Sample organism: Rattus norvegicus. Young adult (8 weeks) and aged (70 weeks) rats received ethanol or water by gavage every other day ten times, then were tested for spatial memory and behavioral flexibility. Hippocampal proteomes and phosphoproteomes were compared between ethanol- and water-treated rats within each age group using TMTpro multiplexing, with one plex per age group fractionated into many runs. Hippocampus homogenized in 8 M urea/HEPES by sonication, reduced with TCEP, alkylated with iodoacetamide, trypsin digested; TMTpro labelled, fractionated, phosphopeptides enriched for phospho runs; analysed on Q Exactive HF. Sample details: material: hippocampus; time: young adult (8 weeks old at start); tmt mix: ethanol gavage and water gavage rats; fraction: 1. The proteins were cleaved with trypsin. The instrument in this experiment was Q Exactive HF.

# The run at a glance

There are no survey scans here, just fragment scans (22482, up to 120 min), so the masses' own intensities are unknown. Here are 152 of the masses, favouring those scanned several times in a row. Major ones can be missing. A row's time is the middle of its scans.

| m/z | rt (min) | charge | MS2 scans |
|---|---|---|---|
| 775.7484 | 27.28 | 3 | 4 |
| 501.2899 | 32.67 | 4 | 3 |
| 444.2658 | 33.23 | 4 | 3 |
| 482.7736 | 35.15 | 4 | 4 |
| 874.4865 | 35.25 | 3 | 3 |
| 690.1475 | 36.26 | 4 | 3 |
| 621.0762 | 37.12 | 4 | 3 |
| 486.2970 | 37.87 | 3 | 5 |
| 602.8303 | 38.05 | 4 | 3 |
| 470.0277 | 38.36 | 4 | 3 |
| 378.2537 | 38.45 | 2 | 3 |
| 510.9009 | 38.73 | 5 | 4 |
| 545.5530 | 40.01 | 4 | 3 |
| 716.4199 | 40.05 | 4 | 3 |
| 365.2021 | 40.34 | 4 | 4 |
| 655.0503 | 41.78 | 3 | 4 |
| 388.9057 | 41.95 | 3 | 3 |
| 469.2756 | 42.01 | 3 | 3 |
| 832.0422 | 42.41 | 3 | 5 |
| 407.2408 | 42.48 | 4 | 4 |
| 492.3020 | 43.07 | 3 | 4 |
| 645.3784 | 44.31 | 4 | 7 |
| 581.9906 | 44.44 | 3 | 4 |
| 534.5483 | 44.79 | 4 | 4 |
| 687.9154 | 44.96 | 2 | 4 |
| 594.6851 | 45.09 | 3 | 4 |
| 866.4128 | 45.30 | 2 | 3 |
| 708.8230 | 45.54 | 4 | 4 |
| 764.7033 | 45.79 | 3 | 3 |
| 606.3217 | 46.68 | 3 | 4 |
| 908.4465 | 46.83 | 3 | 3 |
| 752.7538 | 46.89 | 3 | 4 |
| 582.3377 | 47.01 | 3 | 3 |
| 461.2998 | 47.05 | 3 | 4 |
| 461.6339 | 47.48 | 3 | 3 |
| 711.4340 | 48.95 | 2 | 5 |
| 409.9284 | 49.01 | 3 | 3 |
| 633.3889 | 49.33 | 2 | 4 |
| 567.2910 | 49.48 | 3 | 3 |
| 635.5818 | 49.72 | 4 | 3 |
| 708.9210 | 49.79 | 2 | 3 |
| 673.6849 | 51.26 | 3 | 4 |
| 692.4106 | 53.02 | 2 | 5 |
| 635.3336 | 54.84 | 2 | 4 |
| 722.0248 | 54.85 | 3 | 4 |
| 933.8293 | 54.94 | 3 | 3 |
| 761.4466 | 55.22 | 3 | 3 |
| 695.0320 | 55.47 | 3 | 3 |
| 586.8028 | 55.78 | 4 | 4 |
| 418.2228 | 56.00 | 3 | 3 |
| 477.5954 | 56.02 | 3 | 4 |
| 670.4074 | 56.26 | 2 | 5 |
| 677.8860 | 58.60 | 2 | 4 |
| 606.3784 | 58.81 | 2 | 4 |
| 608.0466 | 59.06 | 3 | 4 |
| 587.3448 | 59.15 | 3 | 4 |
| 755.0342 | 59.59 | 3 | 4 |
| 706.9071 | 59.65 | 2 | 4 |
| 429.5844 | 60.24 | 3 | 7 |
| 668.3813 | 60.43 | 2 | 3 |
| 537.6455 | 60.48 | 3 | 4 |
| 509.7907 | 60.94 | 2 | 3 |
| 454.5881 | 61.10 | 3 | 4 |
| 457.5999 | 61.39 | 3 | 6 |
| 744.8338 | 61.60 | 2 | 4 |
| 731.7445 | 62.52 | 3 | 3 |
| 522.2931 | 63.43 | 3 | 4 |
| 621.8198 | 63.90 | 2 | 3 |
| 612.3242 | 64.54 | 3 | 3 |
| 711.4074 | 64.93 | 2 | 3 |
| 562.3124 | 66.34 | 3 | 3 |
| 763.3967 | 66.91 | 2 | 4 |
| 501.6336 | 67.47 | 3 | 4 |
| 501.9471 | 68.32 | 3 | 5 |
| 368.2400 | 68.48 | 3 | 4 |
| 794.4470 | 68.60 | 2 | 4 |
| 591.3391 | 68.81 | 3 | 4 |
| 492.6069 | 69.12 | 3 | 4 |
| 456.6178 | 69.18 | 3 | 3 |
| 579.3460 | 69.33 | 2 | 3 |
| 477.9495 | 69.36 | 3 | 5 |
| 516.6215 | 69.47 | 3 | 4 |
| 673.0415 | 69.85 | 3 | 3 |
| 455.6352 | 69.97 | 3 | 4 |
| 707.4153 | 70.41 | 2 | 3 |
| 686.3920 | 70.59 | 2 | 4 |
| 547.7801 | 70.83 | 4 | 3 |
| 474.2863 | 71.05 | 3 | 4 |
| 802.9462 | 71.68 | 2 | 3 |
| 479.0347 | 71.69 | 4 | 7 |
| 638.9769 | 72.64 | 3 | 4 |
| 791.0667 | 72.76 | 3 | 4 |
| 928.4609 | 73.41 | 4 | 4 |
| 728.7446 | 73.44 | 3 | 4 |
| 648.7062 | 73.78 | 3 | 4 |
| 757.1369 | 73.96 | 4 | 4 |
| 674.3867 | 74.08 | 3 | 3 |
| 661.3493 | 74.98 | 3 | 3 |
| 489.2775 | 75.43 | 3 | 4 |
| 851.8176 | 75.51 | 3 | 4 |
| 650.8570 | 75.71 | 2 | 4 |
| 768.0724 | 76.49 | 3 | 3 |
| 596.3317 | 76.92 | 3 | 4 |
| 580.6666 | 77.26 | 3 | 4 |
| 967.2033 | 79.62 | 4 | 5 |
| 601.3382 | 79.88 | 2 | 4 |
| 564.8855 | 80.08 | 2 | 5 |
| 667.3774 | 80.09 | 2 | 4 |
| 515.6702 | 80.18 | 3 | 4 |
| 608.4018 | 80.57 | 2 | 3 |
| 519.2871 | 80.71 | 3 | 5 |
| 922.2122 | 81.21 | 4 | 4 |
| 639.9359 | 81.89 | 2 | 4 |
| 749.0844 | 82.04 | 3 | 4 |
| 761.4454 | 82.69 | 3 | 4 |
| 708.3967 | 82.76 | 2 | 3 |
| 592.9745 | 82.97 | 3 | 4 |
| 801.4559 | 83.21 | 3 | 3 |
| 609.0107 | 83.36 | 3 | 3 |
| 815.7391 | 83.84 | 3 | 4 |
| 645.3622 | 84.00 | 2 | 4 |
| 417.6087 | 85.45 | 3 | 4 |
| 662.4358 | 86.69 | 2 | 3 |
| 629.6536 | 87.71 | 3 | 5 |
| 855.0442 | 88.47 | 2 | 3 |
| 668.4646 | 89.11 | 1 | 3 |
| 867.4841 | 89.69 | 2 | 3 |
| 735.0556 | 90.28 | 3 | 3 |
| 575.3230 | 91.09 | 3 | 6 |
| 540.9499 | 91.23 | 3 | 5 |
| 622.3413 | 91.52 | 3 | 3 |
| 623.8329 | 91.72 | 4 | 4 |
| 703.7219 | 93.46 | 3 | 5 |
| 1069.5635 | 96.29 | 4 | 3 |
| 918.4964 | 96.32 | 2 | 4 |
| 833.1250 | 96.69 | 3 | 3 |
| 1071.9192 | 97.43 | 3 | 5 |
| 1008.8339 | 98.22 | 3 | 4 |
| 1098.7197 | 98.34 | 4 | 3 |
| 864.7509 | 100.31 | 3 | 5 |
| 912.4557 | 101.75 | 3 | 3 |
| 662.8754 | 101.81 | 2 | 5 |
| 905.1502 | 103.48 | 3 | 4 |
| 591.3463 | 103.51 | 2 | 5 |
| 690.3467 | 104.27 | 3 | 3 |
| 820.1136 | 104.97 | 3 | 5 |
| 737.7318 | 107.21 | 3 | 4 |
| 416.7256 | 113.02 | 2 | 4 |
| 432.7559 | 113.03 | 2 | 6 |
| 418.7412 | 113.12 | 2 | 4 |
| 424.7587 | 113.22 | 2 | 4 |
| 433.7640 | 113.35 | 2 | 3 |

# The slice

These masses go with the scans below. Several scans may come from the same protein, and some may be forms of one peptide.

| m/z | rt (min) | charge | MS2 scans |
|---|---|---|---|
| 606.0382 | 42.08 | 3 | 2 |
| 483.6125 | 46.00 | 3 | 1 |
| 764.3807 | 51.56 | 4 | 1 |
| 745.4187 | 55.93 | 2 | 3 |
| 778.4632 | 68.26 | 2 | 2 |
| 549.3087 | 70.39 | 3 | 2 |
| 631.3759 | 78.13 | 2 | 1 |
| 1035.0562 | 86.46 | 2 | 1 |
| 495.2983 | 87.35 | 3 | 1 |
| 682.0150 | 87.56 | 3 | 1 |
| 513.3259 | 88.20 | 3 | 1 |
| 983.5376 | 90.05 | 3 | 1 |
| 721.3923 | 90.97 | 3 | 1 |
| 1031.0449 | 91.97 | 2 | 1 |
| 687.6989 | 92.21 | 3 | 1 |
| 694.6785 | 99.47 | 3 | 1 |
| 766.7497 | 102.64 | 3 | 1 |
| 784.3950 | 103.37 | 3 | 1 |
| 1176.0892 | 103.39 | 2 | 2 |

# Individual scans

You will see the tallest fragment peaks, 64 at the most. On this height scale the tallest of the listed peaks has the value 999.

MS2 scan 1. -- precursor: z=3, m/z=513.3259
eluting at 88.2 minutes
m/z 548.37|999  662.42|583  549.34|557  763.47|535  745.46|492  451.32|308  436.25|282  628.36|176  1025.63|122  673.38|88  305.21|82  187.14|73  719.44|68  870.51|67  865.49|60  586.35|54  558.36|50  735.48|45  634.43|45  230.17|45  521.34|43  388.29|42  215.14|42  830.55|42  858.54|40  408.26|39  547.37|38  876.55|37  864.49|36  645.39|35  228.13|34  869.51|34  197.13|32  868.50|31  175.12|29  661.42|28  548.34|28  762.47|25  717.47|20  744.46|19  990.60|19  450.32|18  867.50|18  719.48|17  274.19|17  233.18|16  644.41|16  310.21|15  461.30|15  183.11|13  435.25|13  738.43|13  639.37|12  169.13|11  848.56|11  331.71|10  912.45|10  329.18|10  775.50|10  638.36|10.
Assignment: [TMTpro]-MLLTINPK[TMTpro] (prob. 99%)
Source protein: NADH-ubiquinone oxidoreductase chain 4 (Mt-nd4, P05508)
Peak identities: y2+ (548.37), b3+ (662.42), b2+ (549.34), b4+ (763.47), b4-H2O+ (745.46), y1+ (451.32), b1+ (436.25), tag ion (305.21), internal LT-CO (187.14), a4+ (735.48), a3+ (634.43), a2+ (521.34), internal LT (215.14), b5-H2O+ (858.54), a1+ (408.26), b5+ (876.55), y3-NH3+ (645.39), internal IN (228.13), internal LT-H2O (197.13), b6+ (990.60), y3-H2O+ (644.41), a5+ (848.56), y3++ (331.71), internal TIN (329.18), y4+ (775.50)

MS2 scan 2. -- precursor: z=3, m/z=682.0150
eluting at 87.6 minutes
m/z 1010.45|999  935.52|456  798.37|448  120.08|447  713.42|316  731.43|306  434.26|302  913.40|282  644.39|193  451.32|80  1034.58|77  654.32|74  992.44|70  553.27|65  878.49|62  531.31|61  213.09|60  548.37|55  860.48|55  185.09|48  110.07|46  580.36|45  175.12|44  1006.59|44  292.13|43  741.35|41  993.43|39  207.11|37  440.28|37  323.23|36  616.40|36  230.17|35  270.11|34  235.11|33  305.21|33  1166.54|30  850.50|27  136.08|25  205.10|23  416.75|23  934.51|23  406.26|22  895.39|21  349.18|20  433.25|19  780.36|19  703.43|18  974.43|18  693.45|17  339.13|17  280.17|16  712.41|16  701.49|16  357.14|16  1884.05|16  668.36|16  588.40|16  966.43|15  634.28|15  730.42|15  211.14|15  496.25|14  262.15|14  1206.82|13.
Assignment: [TMTpro]-EPLSFGVPDGSTGFSSR (prob. 99%)
Source protein: Receptor-binding cancer antigen expressed on SiSo cells (Ebag9, Q5PQP2)
Peak identities: y10+ (1010.45), b6+ (935.52), y8+ (798.37), Imm-F (120.08), b4-H2O+ (713.42), b4+ (731.43), b1+ (434.26), y9+ (913.40), b3+ (644.39), b7+ (1034.58), y6+ (654.32), y10-H2O+ (992.44), y5+ (553.27), b5+ (878.49), b2+ (531.31), internal PD (213.09), b5-H2O+ (860.48), internal PD-CO (185.09), y1+ (175.12), a7+ (1006.59), internal SFG (292.13), y7+ (741.35), y10-NH3+ (993.43), internal SF-CO (207.11), a3+ (616.40), internal PDG (270.11), internal SF (235.11), tag ion (305.21), y12+ (1166.54), a5+ (850.50), internal FG (205.10), a1+ (406.26), y9-H2O+ (895.39), y3+ (349.18), y8-H2O+ (780.36), a4+ (703.43), internal PDGS (357.14), internal PL (211.14), y4+ (496.25), y2+ (262.15)

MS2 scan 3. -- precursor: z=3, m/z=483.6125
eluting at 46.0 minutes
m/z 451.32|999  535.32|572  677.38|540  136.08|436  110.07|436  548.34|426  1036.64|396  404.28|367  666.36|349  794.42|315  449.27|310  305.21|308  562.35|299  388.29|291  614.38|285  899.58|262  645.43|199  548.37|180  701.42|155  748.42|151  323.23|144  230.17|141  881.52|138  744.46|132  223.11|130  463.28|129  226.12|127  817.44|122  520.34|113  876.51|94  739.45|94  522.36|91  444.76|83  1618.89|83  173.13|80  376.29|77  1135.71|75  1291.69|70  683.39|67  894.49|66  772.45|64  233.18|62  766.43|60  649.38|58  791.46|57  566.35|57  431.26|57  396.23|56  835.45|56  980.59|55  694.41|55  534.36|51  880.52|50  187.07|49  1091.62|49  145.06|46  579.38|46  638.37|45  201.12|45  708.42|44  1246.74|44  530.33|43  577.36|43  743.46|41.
Assignment: [TMTpro]-DGSLASYK[TMTpro] (prob. 95%)
Source protein: Dynein axonemal heavy chain 2 (Dnah2, A0A0G2JYL5)
Peak identities: y1+ (451.32), b4+ (677.38), Imm-Y (136.08), a2+ (449.27), tag ion (305.21), y2+ (614.38), y3+ (701.42), b5+ (748.42), b6-H2O+ (817.44), y4+ (772.45), a4+ (649.38), b6+ (835.45)

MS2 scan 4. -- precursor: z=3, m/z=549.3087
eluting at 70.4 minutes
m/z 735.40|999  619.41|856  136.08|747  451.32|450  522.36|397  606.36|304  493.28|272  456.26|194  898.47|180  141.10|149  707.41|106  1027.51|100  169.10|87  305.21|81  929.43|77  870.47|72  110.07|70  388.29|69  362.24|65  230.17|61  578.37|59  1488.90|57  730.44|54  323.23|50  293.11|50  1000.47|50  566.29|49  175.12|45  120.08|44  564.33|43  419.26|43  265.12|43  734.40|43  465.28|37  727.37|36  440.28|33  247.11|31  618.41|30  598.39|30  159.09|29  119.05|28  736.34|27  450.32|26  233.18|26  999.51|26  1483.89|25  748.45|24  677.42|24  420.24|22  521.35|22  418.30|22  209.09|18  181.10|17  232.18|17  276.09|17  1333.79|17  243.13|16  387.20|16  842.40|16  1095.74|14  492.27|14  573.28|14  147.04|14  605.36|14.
Assignment: [TMTpro]-GMLEYEPAK[TMTpro] (prob. 99%)
Source protein: Serine/threonine-protein kinase STK11 (Stk11, D4AE59)
Peak identities: b4+ (735.40), y3+ (619.41), Imm-Y (136.08), y1+ (451.32), y2+ (522.36), b3+ (606.36), b2+ (493.28), y5++ (456.26), b5+ (898.47), internal PA-CO (141.10), a4+ (707.41), b6+ (1027.51), internal PA (169.10), tag ion (305.21), a5+ (870.47), b1+ (362.24), a3+ (578.37), y4-H2O+ (730.44), internal EY (293.11), internal EY-CO (265.12), a2+ (465.28), a6+ (999.51), y4+ (748.45), internal LE (243.13)

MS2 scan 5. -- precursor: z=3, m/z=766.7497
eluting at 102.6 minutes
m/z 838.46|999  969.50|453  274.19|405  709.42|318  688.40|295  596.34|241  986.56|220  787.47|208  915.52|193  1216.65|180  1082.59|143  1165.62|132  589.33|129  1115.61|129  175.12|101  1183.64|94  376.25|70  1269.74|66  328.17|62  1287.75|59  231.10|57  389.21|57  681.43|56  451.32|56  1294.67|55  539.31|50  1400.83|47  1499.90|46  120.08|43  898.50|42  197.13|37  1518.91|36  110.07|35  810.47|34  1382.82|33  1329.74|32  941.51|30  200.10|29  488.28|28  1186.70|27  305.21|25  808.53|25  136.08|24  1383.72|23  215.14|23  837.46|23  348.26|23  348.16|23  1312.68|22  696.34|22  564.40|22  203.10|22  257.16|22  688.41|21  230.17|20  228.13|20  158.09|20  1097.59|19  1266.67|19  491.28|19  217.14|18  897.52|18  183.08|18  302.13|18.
Assignment: [TMTpro]-AYGIEMLTEAQVVTVDVR (prob. 99%)
Source protein: Apoptosis-inducing factor 3 (Aifm3, A0A8I6A793)
Peak identities: b5+ (838.46), b6+ (969.50), y2+ (274.19), b4+ (709.42), y6+ (688.40), b3+ (596.34), y9+ (986.56), y7+ (787.47), y8+ (915.52), y11+ (1216.65), b7+ (1082.59), b8-H2O+ (1165.62), y5+ (589.33), y10+ (1115.61), y1+ (175.12), b8+ (1183.64), b1+ (376.25), internal TE (231.10), y3+ (389.21), a4+ (681.43), b9-H2O+ (1294.67), b2+ (539.31), y8-NH3+ (898.50), internal LT-H2O (197.13), a5+ (810.47), y12+ (1329.74), a6+ (941.51), internal AQ (200.10), y4+ (488.28), tag ion (305.21), Imm-Y (136.08), b10+ (1383.72), internal LT (215.14), a1+ (348.26), b9+ (1312.68), internal TE-CO (203.10), y2-NH3+ (257.16), internal QV (228.13), y1-NH3+ (158.09), y10-H2O+ (1097.59), y8-H2O+ (897.52), internal TEA (302.13)

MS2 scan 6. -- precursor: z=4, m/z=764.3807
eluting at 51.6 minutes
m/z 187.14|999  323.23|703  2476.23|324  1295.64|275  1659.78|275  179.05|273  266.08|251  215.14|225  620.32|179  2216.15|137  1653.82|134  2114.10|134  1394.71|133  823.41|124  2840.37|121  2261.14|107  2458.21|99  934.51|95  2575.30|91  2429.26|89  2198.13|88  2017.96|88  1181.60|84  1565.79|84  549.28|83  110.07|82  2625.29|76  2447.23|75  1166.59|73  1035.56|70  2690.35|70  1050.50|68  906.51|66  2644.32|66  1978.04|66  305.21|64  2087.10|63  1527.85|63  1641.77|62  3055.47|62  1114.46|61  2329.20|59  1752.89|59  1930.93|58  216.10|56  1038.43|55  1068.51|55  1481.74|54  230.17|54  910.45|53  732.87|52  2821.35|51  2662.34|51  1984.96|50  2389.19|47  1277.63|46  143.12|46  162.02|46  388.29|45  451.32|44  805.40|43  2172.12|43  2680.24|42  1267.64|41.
Assignment: [TMTpro]-DSPSTSRQSPANGHSSTNNSVSIYVR isolated at M+2 (prob. 55%); else none of these (prob. 45%)
Source protein: Peripheral plasma membrane protein CASK (Cask, Q62915), if the peptide is right
Peak identities: y21+ (2261.14), y22++ (1181.60), Imm-H (110.07), b7+ (1035.56), b17-NH3+ (1984.96)

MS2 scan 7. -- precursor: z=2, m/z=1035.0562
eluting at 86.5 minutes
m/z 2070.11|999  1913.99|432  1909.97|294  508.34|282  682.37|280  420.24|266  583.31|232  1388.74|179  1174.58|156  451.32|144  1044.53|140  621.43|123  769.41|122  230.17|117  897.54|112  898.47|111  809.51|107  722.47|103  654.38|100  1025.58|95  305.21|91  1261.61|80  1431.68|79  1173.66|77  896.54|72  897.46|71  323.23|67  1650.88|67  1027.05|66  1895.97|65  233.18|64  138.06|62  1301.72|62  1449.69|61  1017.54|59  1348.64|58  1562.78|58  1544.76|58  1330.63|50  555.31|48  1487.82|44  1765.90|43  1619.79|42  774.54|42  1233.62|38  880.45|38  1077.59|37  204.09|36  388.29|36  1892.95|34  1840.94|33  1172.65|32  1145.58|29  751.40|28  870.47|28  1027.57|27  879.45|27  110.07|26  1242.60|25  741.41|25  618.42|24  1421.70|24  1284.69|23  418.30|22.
Assignment: [TMTpro]-DYVSQFESSTLGK[TMTpro] (prob. 99%)
Source protein: Apolipoprotein A-I (Apoa1, P04639)
Peak identities: y2+ (508.34), b3+ (682.37), b1+ (420.24), b2+ (583.31), y1+ (451.32), b6+ (1044.53), y3+ (621.43), b4+ (769.41), y5+ (809.51), y4+ (722.47), a3+ (654.38), y7+ (1025.58), tag ion (305.21), y6+ (896.54), b5+ (897.46), a2+ (555.31), y8+ (1172.65), b4-H2O+ (751.40), b5-H2O+ (879.45), b8-H2O+ (1242.60), a4+ (741.41)

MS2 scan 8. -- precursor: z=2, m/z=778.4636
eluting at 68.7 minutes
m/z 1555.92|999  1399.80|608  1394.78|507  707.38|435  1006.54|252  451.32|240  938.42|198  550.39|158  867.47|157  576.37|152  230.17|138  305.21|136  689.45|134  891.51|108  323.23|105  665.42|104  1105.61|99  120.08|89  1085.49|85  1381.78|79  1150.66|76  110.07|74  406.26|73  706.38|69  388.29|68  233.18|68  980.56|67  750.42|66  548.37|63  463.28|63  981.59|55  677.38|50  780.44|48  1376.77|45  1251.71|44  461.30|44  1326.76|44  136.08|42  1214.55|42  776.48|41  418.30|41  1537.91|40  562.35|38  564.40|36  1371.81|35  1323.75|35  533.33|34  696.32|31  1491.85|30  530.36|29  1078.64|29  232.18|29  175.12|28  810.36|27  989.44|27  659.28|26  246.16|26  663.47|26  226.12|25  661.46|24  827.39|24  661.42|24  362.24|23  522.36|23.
Assignment: [TMTpro]-TGLISDDVK[TMTpro] (prob. 99%)
Source protein: HECT and RLD domain containing E3 ubiquitin protein ligase family member 1 (Herc1, A0A0G2JTT6)
Peak identities: parent+ (1555.92), b7+ (1006.54), y1+ (451.32), y2+ (550.39), y5+ (867.47), b3+ (576.37), tag ion (305.21), b4+ (689.45), b6+ (891.51), y3+ (665.42), b8+ (1105.61), y8+ (1150.66), b1+ (406.26), y6+ (980.56), a3+ (548.37), b2+ (463.28), y4+ (780.44), b5+ (776.48)

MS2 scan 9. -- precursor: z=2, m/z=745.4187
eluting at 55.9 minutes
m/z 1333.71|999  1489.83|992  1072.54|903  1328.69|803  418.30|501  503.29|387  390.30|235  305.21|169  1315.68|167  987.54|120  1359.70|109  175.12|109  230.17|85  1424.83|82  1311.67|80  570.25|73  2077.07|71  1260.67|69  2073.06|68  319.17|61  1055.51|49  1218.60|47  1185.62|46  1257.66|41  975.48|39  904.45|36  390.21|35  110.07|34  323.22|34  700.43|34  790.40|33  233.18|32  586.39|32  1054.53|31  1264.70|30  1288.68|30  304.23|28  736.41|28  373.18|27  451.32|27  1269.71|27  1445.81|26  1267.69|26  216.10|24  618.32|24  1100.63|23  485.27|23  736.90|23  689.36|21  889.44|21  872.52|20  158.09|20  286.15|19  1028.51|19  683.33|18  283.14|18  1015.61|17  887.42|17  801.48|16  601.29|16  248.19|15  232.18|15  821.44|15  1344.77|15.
Assignment: [TMTpro]-LPANTADISQR (prob. 99%)
Source protein: HECT and RLD domain containing E3 ubiquitin protein ligase family member 1 (Herc1, A0A0G2JTT6)
Peak identities: parent+ (1489.83), y10+ (1072.54), b1+ (418.30), y4+ (503.29), a1+ (390.30), tag ion (305.21), b7+ (987.54), y1+ (175.12), internal PANTAD (570.25), y10-NH3+ (1055.51), y9+ (975.48), y8+ (904.45), y3+ (390.21), b4+ (700.43), y7+ (790.40), b3+ (586.39), y10-H2O+ (1054.53), parent-H2O++ (736.41), y3-NH3+ (373.18), y5+ (618.32), b8+ (1100.63), parent-NH3++ (736.90), y6+ (689.36), b6+ (872.52), y1-NH3+ (158.09), y2-NH3+ (286.15), internal PAN (283.14), y8-NH3+ (887.42), b5+ (801.48), y5-NH3+ (601.29)

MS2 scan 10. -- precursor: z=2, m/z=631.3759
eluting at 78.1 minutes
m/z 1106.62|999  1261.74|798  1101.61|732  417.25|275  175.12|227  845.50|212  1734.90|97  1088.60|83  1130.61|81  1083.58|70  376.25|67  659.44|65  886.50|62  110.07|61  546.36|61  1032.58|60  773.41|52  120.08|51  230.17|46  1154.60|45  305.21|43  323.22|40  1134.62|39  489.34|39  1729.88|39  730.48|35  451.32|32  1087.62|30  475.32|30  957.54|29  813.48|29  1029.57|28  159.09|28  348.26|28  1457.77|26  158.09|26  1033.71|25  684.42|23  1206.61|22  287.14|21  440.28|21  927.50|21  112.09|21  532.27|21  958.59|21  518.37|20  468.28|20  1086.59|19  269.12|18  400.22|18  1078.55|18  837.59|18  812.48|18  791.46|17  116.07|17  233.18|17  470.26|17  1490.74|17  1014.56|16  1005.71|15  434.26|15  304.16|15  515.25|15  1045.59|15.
Assignment: [TMTpro]-ALGLADLER (prob. 99%)
Source protein: HECT and RLD domain containing E3 ubiquitin protein ligase family member 1 (Herc1, A0A0G2JTT6)
Peak identities: parent+ (1261.74), y3+ (417.25), y1+ (175.12), b6+ (845.50), b1+ (376.25), b4+ (659.44), y8+ (886.50), b3+ (546.36), y7+ (773.41), tag ion (305.21), b2+ (489.34), b5+ (730.48), a1+ (348.26), y1-NH3+ (158.09), y2-NH3+ (287.14), Imm-R-NH3 (112.09), y4+ (532.27), b7+ (958.59), y3-NH3+ (400.22), y2+ (304.16), y4-NH3+ (515.25)

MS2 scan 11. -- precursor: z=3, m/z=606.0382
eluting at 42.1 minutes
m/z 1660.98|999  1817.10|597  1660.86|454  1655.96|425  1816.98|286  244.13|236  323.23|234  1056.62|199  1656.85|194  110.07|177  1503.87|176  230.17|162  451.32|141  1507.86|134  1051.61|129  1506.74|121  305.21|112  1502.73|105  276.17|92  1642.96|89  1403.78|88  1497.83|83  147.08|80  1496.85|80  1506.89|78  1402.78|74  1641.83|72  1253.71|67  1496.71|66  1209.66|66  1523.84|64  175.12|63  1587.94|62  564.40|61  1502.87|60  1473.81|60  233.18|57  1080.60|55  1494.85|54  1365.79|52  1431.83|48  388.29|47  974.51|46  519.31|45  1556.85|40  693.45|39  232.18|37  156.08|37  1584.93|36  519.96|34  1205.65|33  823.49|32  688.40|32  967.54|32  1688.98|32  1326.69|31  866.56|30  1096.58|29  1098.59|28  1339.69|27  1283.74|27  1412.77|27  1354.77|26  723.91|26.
Assignment: [TMTpro]-EK[TMTpro]EQEIK[TMTpro] (prob. 90%)
Source protein: HECT and RLD domain containing E3 ubiquitin protein ligase family member 1 (Herc1, A0A0G2JTT6)
Peak identities: y1+ (451.32), tag ion (305.21), y2+ (564.40), b6+ (1365.79), y3+ (693.45), b2+ (866.56)

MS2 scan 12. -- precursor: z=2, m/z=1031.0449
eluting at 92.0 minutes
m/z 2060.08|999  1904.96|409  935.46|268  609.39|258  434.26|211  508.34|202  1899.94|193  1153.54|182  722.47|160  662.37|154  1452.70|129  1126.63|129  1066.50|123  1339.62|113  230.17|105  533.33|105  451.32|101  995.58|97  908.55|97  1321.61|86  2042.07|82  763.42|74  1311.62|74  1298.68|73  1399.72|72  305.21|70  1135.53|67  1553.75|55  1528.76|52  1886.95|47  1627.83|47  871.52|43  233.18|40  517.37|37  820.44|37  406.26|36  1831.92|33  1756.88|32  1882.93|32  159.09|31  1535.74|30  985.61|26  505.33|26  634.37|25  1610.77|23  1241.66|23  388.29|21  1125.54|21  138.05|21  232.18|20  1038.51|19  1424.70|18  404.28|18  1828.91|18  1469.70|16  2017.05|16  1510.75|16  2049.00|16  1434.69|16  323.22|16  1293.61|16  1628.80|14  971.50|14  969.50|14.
Assignment: [TMTpro]-EVETGDMSWLTGK[TMTpro] (prob. 99%)
Source protein: Apoptosis-inducing factor 3 (Aifm3, A0A8I6A793)
Peak identities: b6+ (935.46), y3+ (609.39), b1+ (434.26), y2+ (508.34), b8+ (1153.54), y4+ (722.47), b3+ (662.37), b10+ (1452.70), y7+ (1126.63), b7+ (1066.50), b9+ (1339.62), b2+ (533.33), y1+ (451.32), y6+ (995.58), y5+ (908.55), b9-H2O+ (1321.61), b4+ (763.42), a9+ (1311.62), y9+ (1298.68), y10+ (1399.72), tag ion (305.21), b8-H2O+ (1135.53), b11+ (1553.75), y11+ (1528.76), y12+ (1627.83), b5+ (820.44), a1+ (406.26), Imm-W (159.09), b11-H2O+ (1535.74), a2+ (505.33), a3+ (634.37), b12+ (1610.77), y8+ (1241.66), a8+ (1125.54), a7+ (1038.51), a10+ (1424.70), y11-H2O+ (1510.75), b10-H2O+ (1434.69)

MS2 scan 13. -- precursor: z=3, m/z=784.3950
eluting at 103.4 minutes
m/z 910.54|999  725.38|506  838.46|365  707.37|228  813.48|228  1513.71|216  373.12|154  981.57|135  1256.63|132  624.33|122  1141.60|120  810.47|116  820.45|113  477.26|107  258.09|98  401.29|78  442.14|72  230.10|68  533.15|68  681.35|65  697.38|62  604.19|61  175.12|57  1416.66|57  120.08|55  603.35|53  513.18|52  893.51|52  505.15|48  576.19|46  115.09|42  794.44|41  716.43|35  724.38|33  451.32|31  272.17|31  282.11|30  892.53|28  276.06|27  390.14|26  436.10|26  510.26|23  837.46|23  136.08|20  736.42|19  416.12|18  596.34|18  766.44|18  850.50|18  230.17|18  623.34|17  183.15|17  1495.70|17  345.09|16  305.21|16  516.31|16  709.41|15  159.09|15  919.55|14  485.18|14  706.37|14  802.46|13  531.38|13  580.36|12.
Assignment: [TMTpro]-GDFTIPC[Carbamidomethyl]DC[Carbamidomethyl]APPLSDLLR (prob. 99%)
Source protein: Serine/threonine-protein kinase STK11 (Stk11, D4AE59)
Peak identities: y8+ (910.54), b4+ (725.38), b5+ (838.46), b4-H2O+ (707.37), y7+ (813.48), y13+ (1513.71), internal PC[Carbamidomethyl]D (373.12), y9+ (981.57), y11+ (1256.63), b3+ (624.33), y10+ (1141.60), a5+ (810.47), b5-H2O+ (820.45), b2+ (477.26), internal PC[Carbamidomethyl] (258.09), y3+ (401.29), internal PC[Carbamidomethyl]-CO (230.10), internal PC[Carbamidomethyl]DC[Carbamidomethyl] (533.15), a4+ (697.38), internal PC[Carbamidomethyl]DC[Carbamidomethyl]A (604.19), y1+ (175.12), y12+ (1416.66), Imm-F (120.08), y5+ (603.35), y8-NH3+ (893.51), y6+ (716.43), y8-H2O+ (892.53), internal C[Carbamidomethyl]D (276.06), internal C[Carbamidomethyl]DC[Carbamidomethyl] (436.10), internal PPLSD (510.26), a3+ (596.34), internal PPLSDL (623.34), y13-H2O+ (1495.70), tag ion (305.21), y4+ (516.31)

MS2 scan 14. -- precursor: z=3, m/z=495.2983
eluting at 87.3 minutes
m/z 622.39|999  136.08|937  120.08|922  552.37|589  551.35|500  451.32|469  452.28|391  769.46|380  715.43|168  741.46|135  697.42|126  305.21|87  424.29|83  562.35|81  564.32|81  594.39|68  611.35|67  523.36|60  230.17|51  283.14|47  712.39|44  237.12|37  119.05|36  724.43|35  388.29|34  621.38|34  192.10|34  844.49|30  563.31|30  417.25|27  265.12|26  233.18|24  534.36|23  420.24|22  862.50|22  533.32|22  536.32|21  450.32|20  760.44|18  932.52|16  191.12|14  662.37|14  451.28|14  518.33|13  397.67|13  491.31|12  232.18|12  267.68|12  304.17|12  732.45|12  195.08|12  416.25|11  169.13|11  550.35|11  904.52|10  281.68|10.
Assignment: [TMTpro]-FVAFYTK[TMTpro] (prob. 99%)
Source protein: Apoptosis-inducing factor 3 (Aifm3, A0A8I6A793)
Peak identities: b3+ (622.39), Imm-Y (136.08), Imm-F (120.08), y2+ (552.37), b2+ (551.35), y1+ (451.32), b1+ (452.28), b4+ (769.46), y3+ (715.43), a4+ (741.46), y3-H2O+ (697.42), tag ion (305.21), a1+ (424.29), a3+ (594.39), a2+ (523.36), internal YT-CO (237.12), y4-H2O+ (844.49), internal YT (265.12), y2-H2O+ (534.36), y4+ (862.50), b5+ (932.52), y2-H2O++ (267.68), a5+ (904.52)

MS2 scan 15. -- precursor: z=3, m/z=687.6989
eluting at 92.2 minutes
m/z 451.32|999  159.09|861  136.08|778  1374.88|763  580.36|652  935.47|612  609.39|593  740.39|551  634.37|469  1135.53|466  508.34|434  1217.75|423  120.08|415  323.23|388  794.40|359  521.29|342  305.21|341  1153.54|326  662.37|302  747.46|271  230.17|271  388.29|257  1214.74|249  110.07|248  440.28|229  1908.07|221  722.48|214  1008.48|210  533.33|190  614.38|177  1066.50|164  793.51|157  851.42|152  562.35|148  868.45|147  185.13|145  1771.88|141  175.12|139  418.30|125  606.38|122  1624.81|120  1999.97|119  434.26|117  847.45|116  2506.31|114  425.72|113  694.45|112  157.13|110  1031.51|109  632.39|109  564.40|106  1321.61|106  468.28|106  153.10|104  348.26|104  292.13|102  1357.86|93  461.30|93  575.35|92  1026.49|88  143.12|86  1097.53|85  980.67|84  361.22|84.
Same neutral mass as scan 12, in a different charge state and at about the same time. Recurring here: scan 12's b3+, b6+, b7+, b8+, y1+, y2+, y3+ and y4+.
Assignment: [TMTpro]-EVETGDMSWLTGK[TMTpro] (prob. 99%)
Source protein: Apoptosis-inducing factor 3 (Aifm3, A0A8I6A793)
Peak identities: y1+ (451.32), Imm-W (159.09), b6+ (935.47), y3+ (609.39), a3+ (634.37), b8-H2O+ (1135.53), y2+ (508.34), tag ion (305.21), b8+ (1153.54), b3+ (662.37), y4+ (722.48), b2+ (533.33), b7+ (1066.50), b1+ (434.26), b9-H2O+ (1321.61)

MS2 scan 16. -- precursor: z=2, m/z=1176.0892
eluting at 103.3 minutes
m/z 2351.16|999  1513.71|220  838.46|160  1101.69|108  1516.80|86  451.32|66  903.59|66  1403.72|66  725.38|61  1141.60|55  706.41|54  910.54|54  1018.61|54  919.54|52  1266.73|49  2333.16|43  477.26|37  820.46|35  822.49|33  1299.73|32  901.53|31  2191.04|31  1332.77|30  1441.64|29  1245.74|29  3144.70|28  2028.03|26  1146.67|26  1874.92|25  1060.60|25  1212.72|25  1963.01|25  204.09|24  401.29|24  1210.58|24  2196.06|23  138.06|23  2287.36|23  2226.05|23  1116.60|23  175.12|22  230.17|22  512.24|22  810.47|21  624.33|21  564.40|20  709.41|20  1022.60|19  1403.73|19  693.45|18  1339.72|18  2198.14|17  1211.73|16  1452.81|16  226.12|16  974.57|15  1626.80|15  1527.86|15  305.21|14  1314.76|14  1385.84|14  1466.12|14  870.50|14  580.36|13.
Same neutral mass as scan 13, at another charge and at about the same time. Shared peaks include scan 13's b3+, b4+, b5+, y1+, y3+, y8+, y10+ and y13+.
Assignment: [TMTpro]-GDFTIPC[Carbamidomethyl]DC[Carbamidomethyl]APPLSDLLR (prob. 90%)
Source protein: Serine/threonine-protein kinase STK11 (Stk11, D4AE59)
Peak identities: parent+ (2351.16), y13+ (1513.71), b5+ (838.46), b4+ (725.38), y10+ (1141.60), y8+ (910.54), b2+ (477.26), b10+ (1441.64), y16+ (1874.92), y3+ (401.29), b8+ (1210.58), y1+ (175.12), a5+ (810.47), b3+ (624.33), y14+ (1626.80), tag ion (305.21)

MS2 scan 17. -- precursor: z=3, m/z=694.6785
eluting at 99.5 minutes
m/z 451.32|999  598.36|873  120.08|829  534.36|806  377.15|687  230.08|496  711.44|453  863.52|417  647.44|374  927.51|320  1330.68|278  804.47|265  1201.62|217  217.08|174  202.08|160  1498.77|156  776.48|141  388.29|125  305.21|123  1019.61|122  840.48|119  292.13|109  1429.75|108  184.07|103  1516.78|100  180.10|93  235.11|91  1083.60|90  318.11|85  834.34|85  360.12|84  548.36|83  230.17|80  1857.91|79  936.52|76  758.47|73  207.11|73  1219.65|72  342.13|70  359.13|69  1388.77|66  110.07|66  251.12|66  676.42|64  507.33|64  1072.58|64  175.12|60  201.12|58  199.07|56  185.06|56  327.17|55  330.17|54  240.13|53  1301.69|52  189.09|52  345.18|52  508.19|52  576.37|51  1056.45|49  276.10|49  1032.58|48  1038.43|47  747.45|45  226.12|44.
Assignment: NDFMGSLSFGVSELM[Oxidation]K[TMTpro] (prob. 99%)
Source protein: Protein kinase C alpha type (Prkca, P05696)
Peak identities: y1+ (451.32), y2+ (598.36), Imm-F (120.08), y2-CH4SO+ (534.36), b3+ (377.15), b2+ (230.08), y3+ (711.44), y5-CH4SO+ (863.52), y3-CH4SO+ (647.44), y5+ (927.51), internal SE (217.08), a2+ (202.08), y4-CH4SO+ (776.48), tag ion (305.21), y7-CH4SO+ (1019.61), y4+ (840.48), internal SFG (292.13), internal SF (235.11), y7+ (1083.60), b8-H2O+ (834.34), b3-NH3+ (360.12), internal SF-CO (207.11), b3-H2O+ (359.13), internal SL (201.12), internal SE-H2O (199.07), internal SEL (330.17), internal SE-CO (189.09), internal GSLS (345.18), b4+ (508.19), b10+ (1056.45), internal MGS (276.10), b10-H2O+ (1038.43)

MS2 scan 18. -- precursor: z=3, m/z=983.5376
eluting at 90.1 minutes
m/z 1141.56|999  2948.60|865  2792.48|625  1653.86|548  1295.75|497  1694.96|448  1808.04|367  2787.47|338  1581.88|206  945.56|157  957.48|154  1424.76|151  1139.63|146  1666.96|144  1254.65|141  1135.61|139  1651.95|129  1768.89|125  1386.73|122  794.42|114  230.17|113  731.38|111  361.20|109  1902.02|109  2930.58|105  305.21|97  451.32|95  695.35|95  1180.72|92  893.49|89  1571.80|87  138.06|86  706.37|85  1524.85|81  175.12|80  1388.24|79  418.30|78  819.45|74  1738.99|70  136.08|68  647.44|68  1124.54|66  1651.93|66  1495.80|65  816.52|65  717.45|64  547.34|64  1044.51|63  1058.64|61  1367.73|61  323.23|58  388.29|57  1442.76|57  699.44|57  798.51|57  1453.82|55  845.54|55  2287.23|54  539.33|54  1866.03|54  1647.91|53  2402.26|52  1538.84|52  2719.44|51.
Assignment: [TMTpro]-LENSK[TMTpro]N[Deamidated]GTAGLIPSPELQEWR (prob. 99%)
Source protein: Peripheral plasma membrane protein CASK (Cask, Q62915)
Peak identities: y9+ (1141.56), parent+ (2948.60), y15+ (1653.86), b6+ (1295.75), b11+ (1694.96), b12+ (1808.04), b10+ (1581.88), y7+ (957.48), y12+ (1424.76), a11+ (1666.96), y10+ (1254.65), y18-H2O++ (1135.61), y16+ (1768.89), y5+ (731.38), y2+ (361.20), tag ion (305.21), b5+ (1180.72), b9+ (1524.85), y1+ (175.12), b1+ (418.30), y9-NH3+ (1124.54), y13+ (1495.80), b2+ (547.34), y8+ (1044.51), y11+ (1367.73), b8+ (1453.82), y19+ (2402.26)

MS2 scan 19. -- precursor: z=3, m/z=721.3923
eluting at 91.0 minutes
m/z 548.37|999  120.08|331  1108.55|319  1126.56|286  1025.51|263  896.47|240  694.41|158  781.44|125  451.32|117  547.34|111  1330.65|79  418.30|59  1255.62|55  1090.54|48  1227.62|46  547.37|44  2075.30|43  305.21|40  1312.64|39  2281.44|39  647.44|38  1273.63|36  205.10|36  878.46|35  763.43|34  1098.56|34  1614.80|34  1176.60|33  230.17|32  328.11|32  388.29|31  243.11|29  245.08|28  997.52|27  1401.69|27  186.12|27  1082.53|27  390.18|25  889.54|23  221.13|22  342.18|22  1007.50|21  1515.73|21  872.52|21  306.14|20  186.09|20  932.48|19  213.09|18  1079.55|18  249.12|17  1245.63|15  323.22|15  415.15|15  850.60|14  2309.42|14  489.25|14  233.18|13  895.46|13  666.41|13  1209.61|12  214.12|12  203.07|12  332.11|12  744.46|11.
Assignment: [TMTpro]-LEFSDETFGANVPK[TMTpro] (prob. 99%)
Source protein: Elongation factor G, mitochondrial (Gfm1, Q07803)
Peak identities: y2+ (548.37), Imm-F (120.08), b7-H2O+ (1108.55), b7+ (1126.56), b6+ (1025.51), b5+ (896.47), b3+ (694.41), b4+ (781.44), y1+ (451.32), b2+ (547.34), b9+ (1330.65), b1+ (418.30), b8-H2O+ (1255.62), tag ion (305.21), b9-H2O+ (1312.64), y3+ (647.44), b8+ (1273.63), internal FG (205.10), b5-H2O+ (878.46), b4-H2O+ (763.43), a7+ (1098.56), b12+ (1614.80), internal GAN (243.11), internal DE (245.08), a6+ (997.52), b10+ (1401.69), internal NV-CO (186.12), internal FGAN (390.18), y6+ (889.54), internal TF-CO (221.13), internal GANV (342.18), b6-H2O+ (1007.50), b11+ (1515.73), y6-NH3+ (872.52), internal TFG (306.14), internal AN (186.09), internal TF (249.12), a8+ (1245.63), a3+ (666.41), internal NV (214.12), internal SD (203.07), internal SDE (332.11), y4-NH3+ (744.46)

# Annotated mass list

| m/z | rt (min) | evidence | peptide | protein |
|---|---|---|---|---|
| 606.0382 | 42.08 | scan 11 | [TMTpro]-EK[TMTpro]EQEIK[TMTpro] | Herc1 |
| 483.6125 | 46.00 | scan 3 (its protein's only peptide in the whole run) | [TMTpro]-DGSLASYK[TMTpro] | Dnah2 (rests on one peptide) |
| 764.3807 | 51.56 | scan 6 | [TMTpro]-DSPSTSRQSPANGHSSTNNSVSIYVR isolated at M+2 (uncertain) | Cask, if the peptide is right |
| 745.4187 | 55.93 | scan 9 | [TMTpro]-LPANTADISQR | Herc1 |
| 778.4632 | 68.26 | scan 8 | [TMTpro]-TGLISDDVK[TMTpro] | Herc1 |
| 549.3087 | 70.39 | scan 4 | [TMTpro]-GMLEYEPAK[TMTpro] | Stk11 |
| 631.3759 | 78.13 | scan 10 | [TMTpro]-ALGLADLER | Herc1 |
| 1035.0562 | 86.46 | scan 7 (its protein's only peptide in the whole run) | [TMTpro]-DYVSQFESSTLGK[TMTpro] | Apoa1 (rests on one peptide) |
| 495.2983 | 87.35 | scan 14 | [TMTpro]-FVAFYTK[TMTpro] | Aifm3 |
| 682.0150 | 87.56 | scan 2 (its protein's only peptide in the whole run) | [TMTpro]-EPLSFGVPDGSTGFSSR | Ebag9 (rests on one peptide) |
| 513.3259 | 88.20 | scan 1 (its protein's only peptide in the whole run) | [TMTpro]-MLLTINPK[TMTpro] | Mt-nd4 (rests on one peptide) |
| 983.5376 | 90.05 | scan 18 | [TMTpro]-LENSK[TMTpro]N[Deamidated]GTAGLIPSPELQEWR | Cask |
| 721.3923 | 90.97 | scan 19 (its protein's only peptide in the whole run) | [TMTpro]-LEFSDETFGANVPK[TMTpro] | Gfm1 (rests on one peptide) |
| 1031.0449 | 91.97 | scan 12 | [TMTpro]-EVETGDMSWLTGK[TMTpro] | Aifm3 |
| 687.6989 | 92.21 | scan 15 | [TMTpro]-EVETGDMSWLTGK[TMTpro] | Aifm3 |
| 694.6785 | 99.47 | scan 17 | NDFMGSLSFGVSELM[Oxidation]K[TMTpro] | Prkca |
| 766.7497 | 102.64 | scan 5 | [TMTpro]-AYGIEMLTEAQVVTVDVR | Aifm3 |
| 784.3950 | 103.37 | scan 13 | [TMTpro]-GDFTIPC[Carbamidomethyl]DC[Carbamidomethyl]APPLSDLLR | Stk11 |
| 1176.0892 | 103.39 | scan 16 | [TMTpro]-GDFTIPC[Carbamidomethyl]DC[Carbamidomethyl]APPLSDLLR | Stk11 |

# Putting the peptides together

- Scans 4, 13 and 16: 2 peptides of Serine/threonine-protein kinase STK11 (Stk11, D4AE59). These scans cover residues 270-296 of its 436 residues.
- Scans 5, 12, 14 and 15: 3 peptides of Apoptosis-inducing factor 3 (Aifm3, A0A8I6A793). These scans cover residues 258-275, 544-550 and 583-595 of its 597 residues.
- Scans 8, 9, 10 and 11: 4 peptides of HECT and RLD domain containing E3 ubiquitin protein ligase family member 1 (Herc1, A0A0G2JTT6). These scans cover residues 2006-2012, 2440-2448, 2581-2589 and 4790-4800 of its 4869 residues.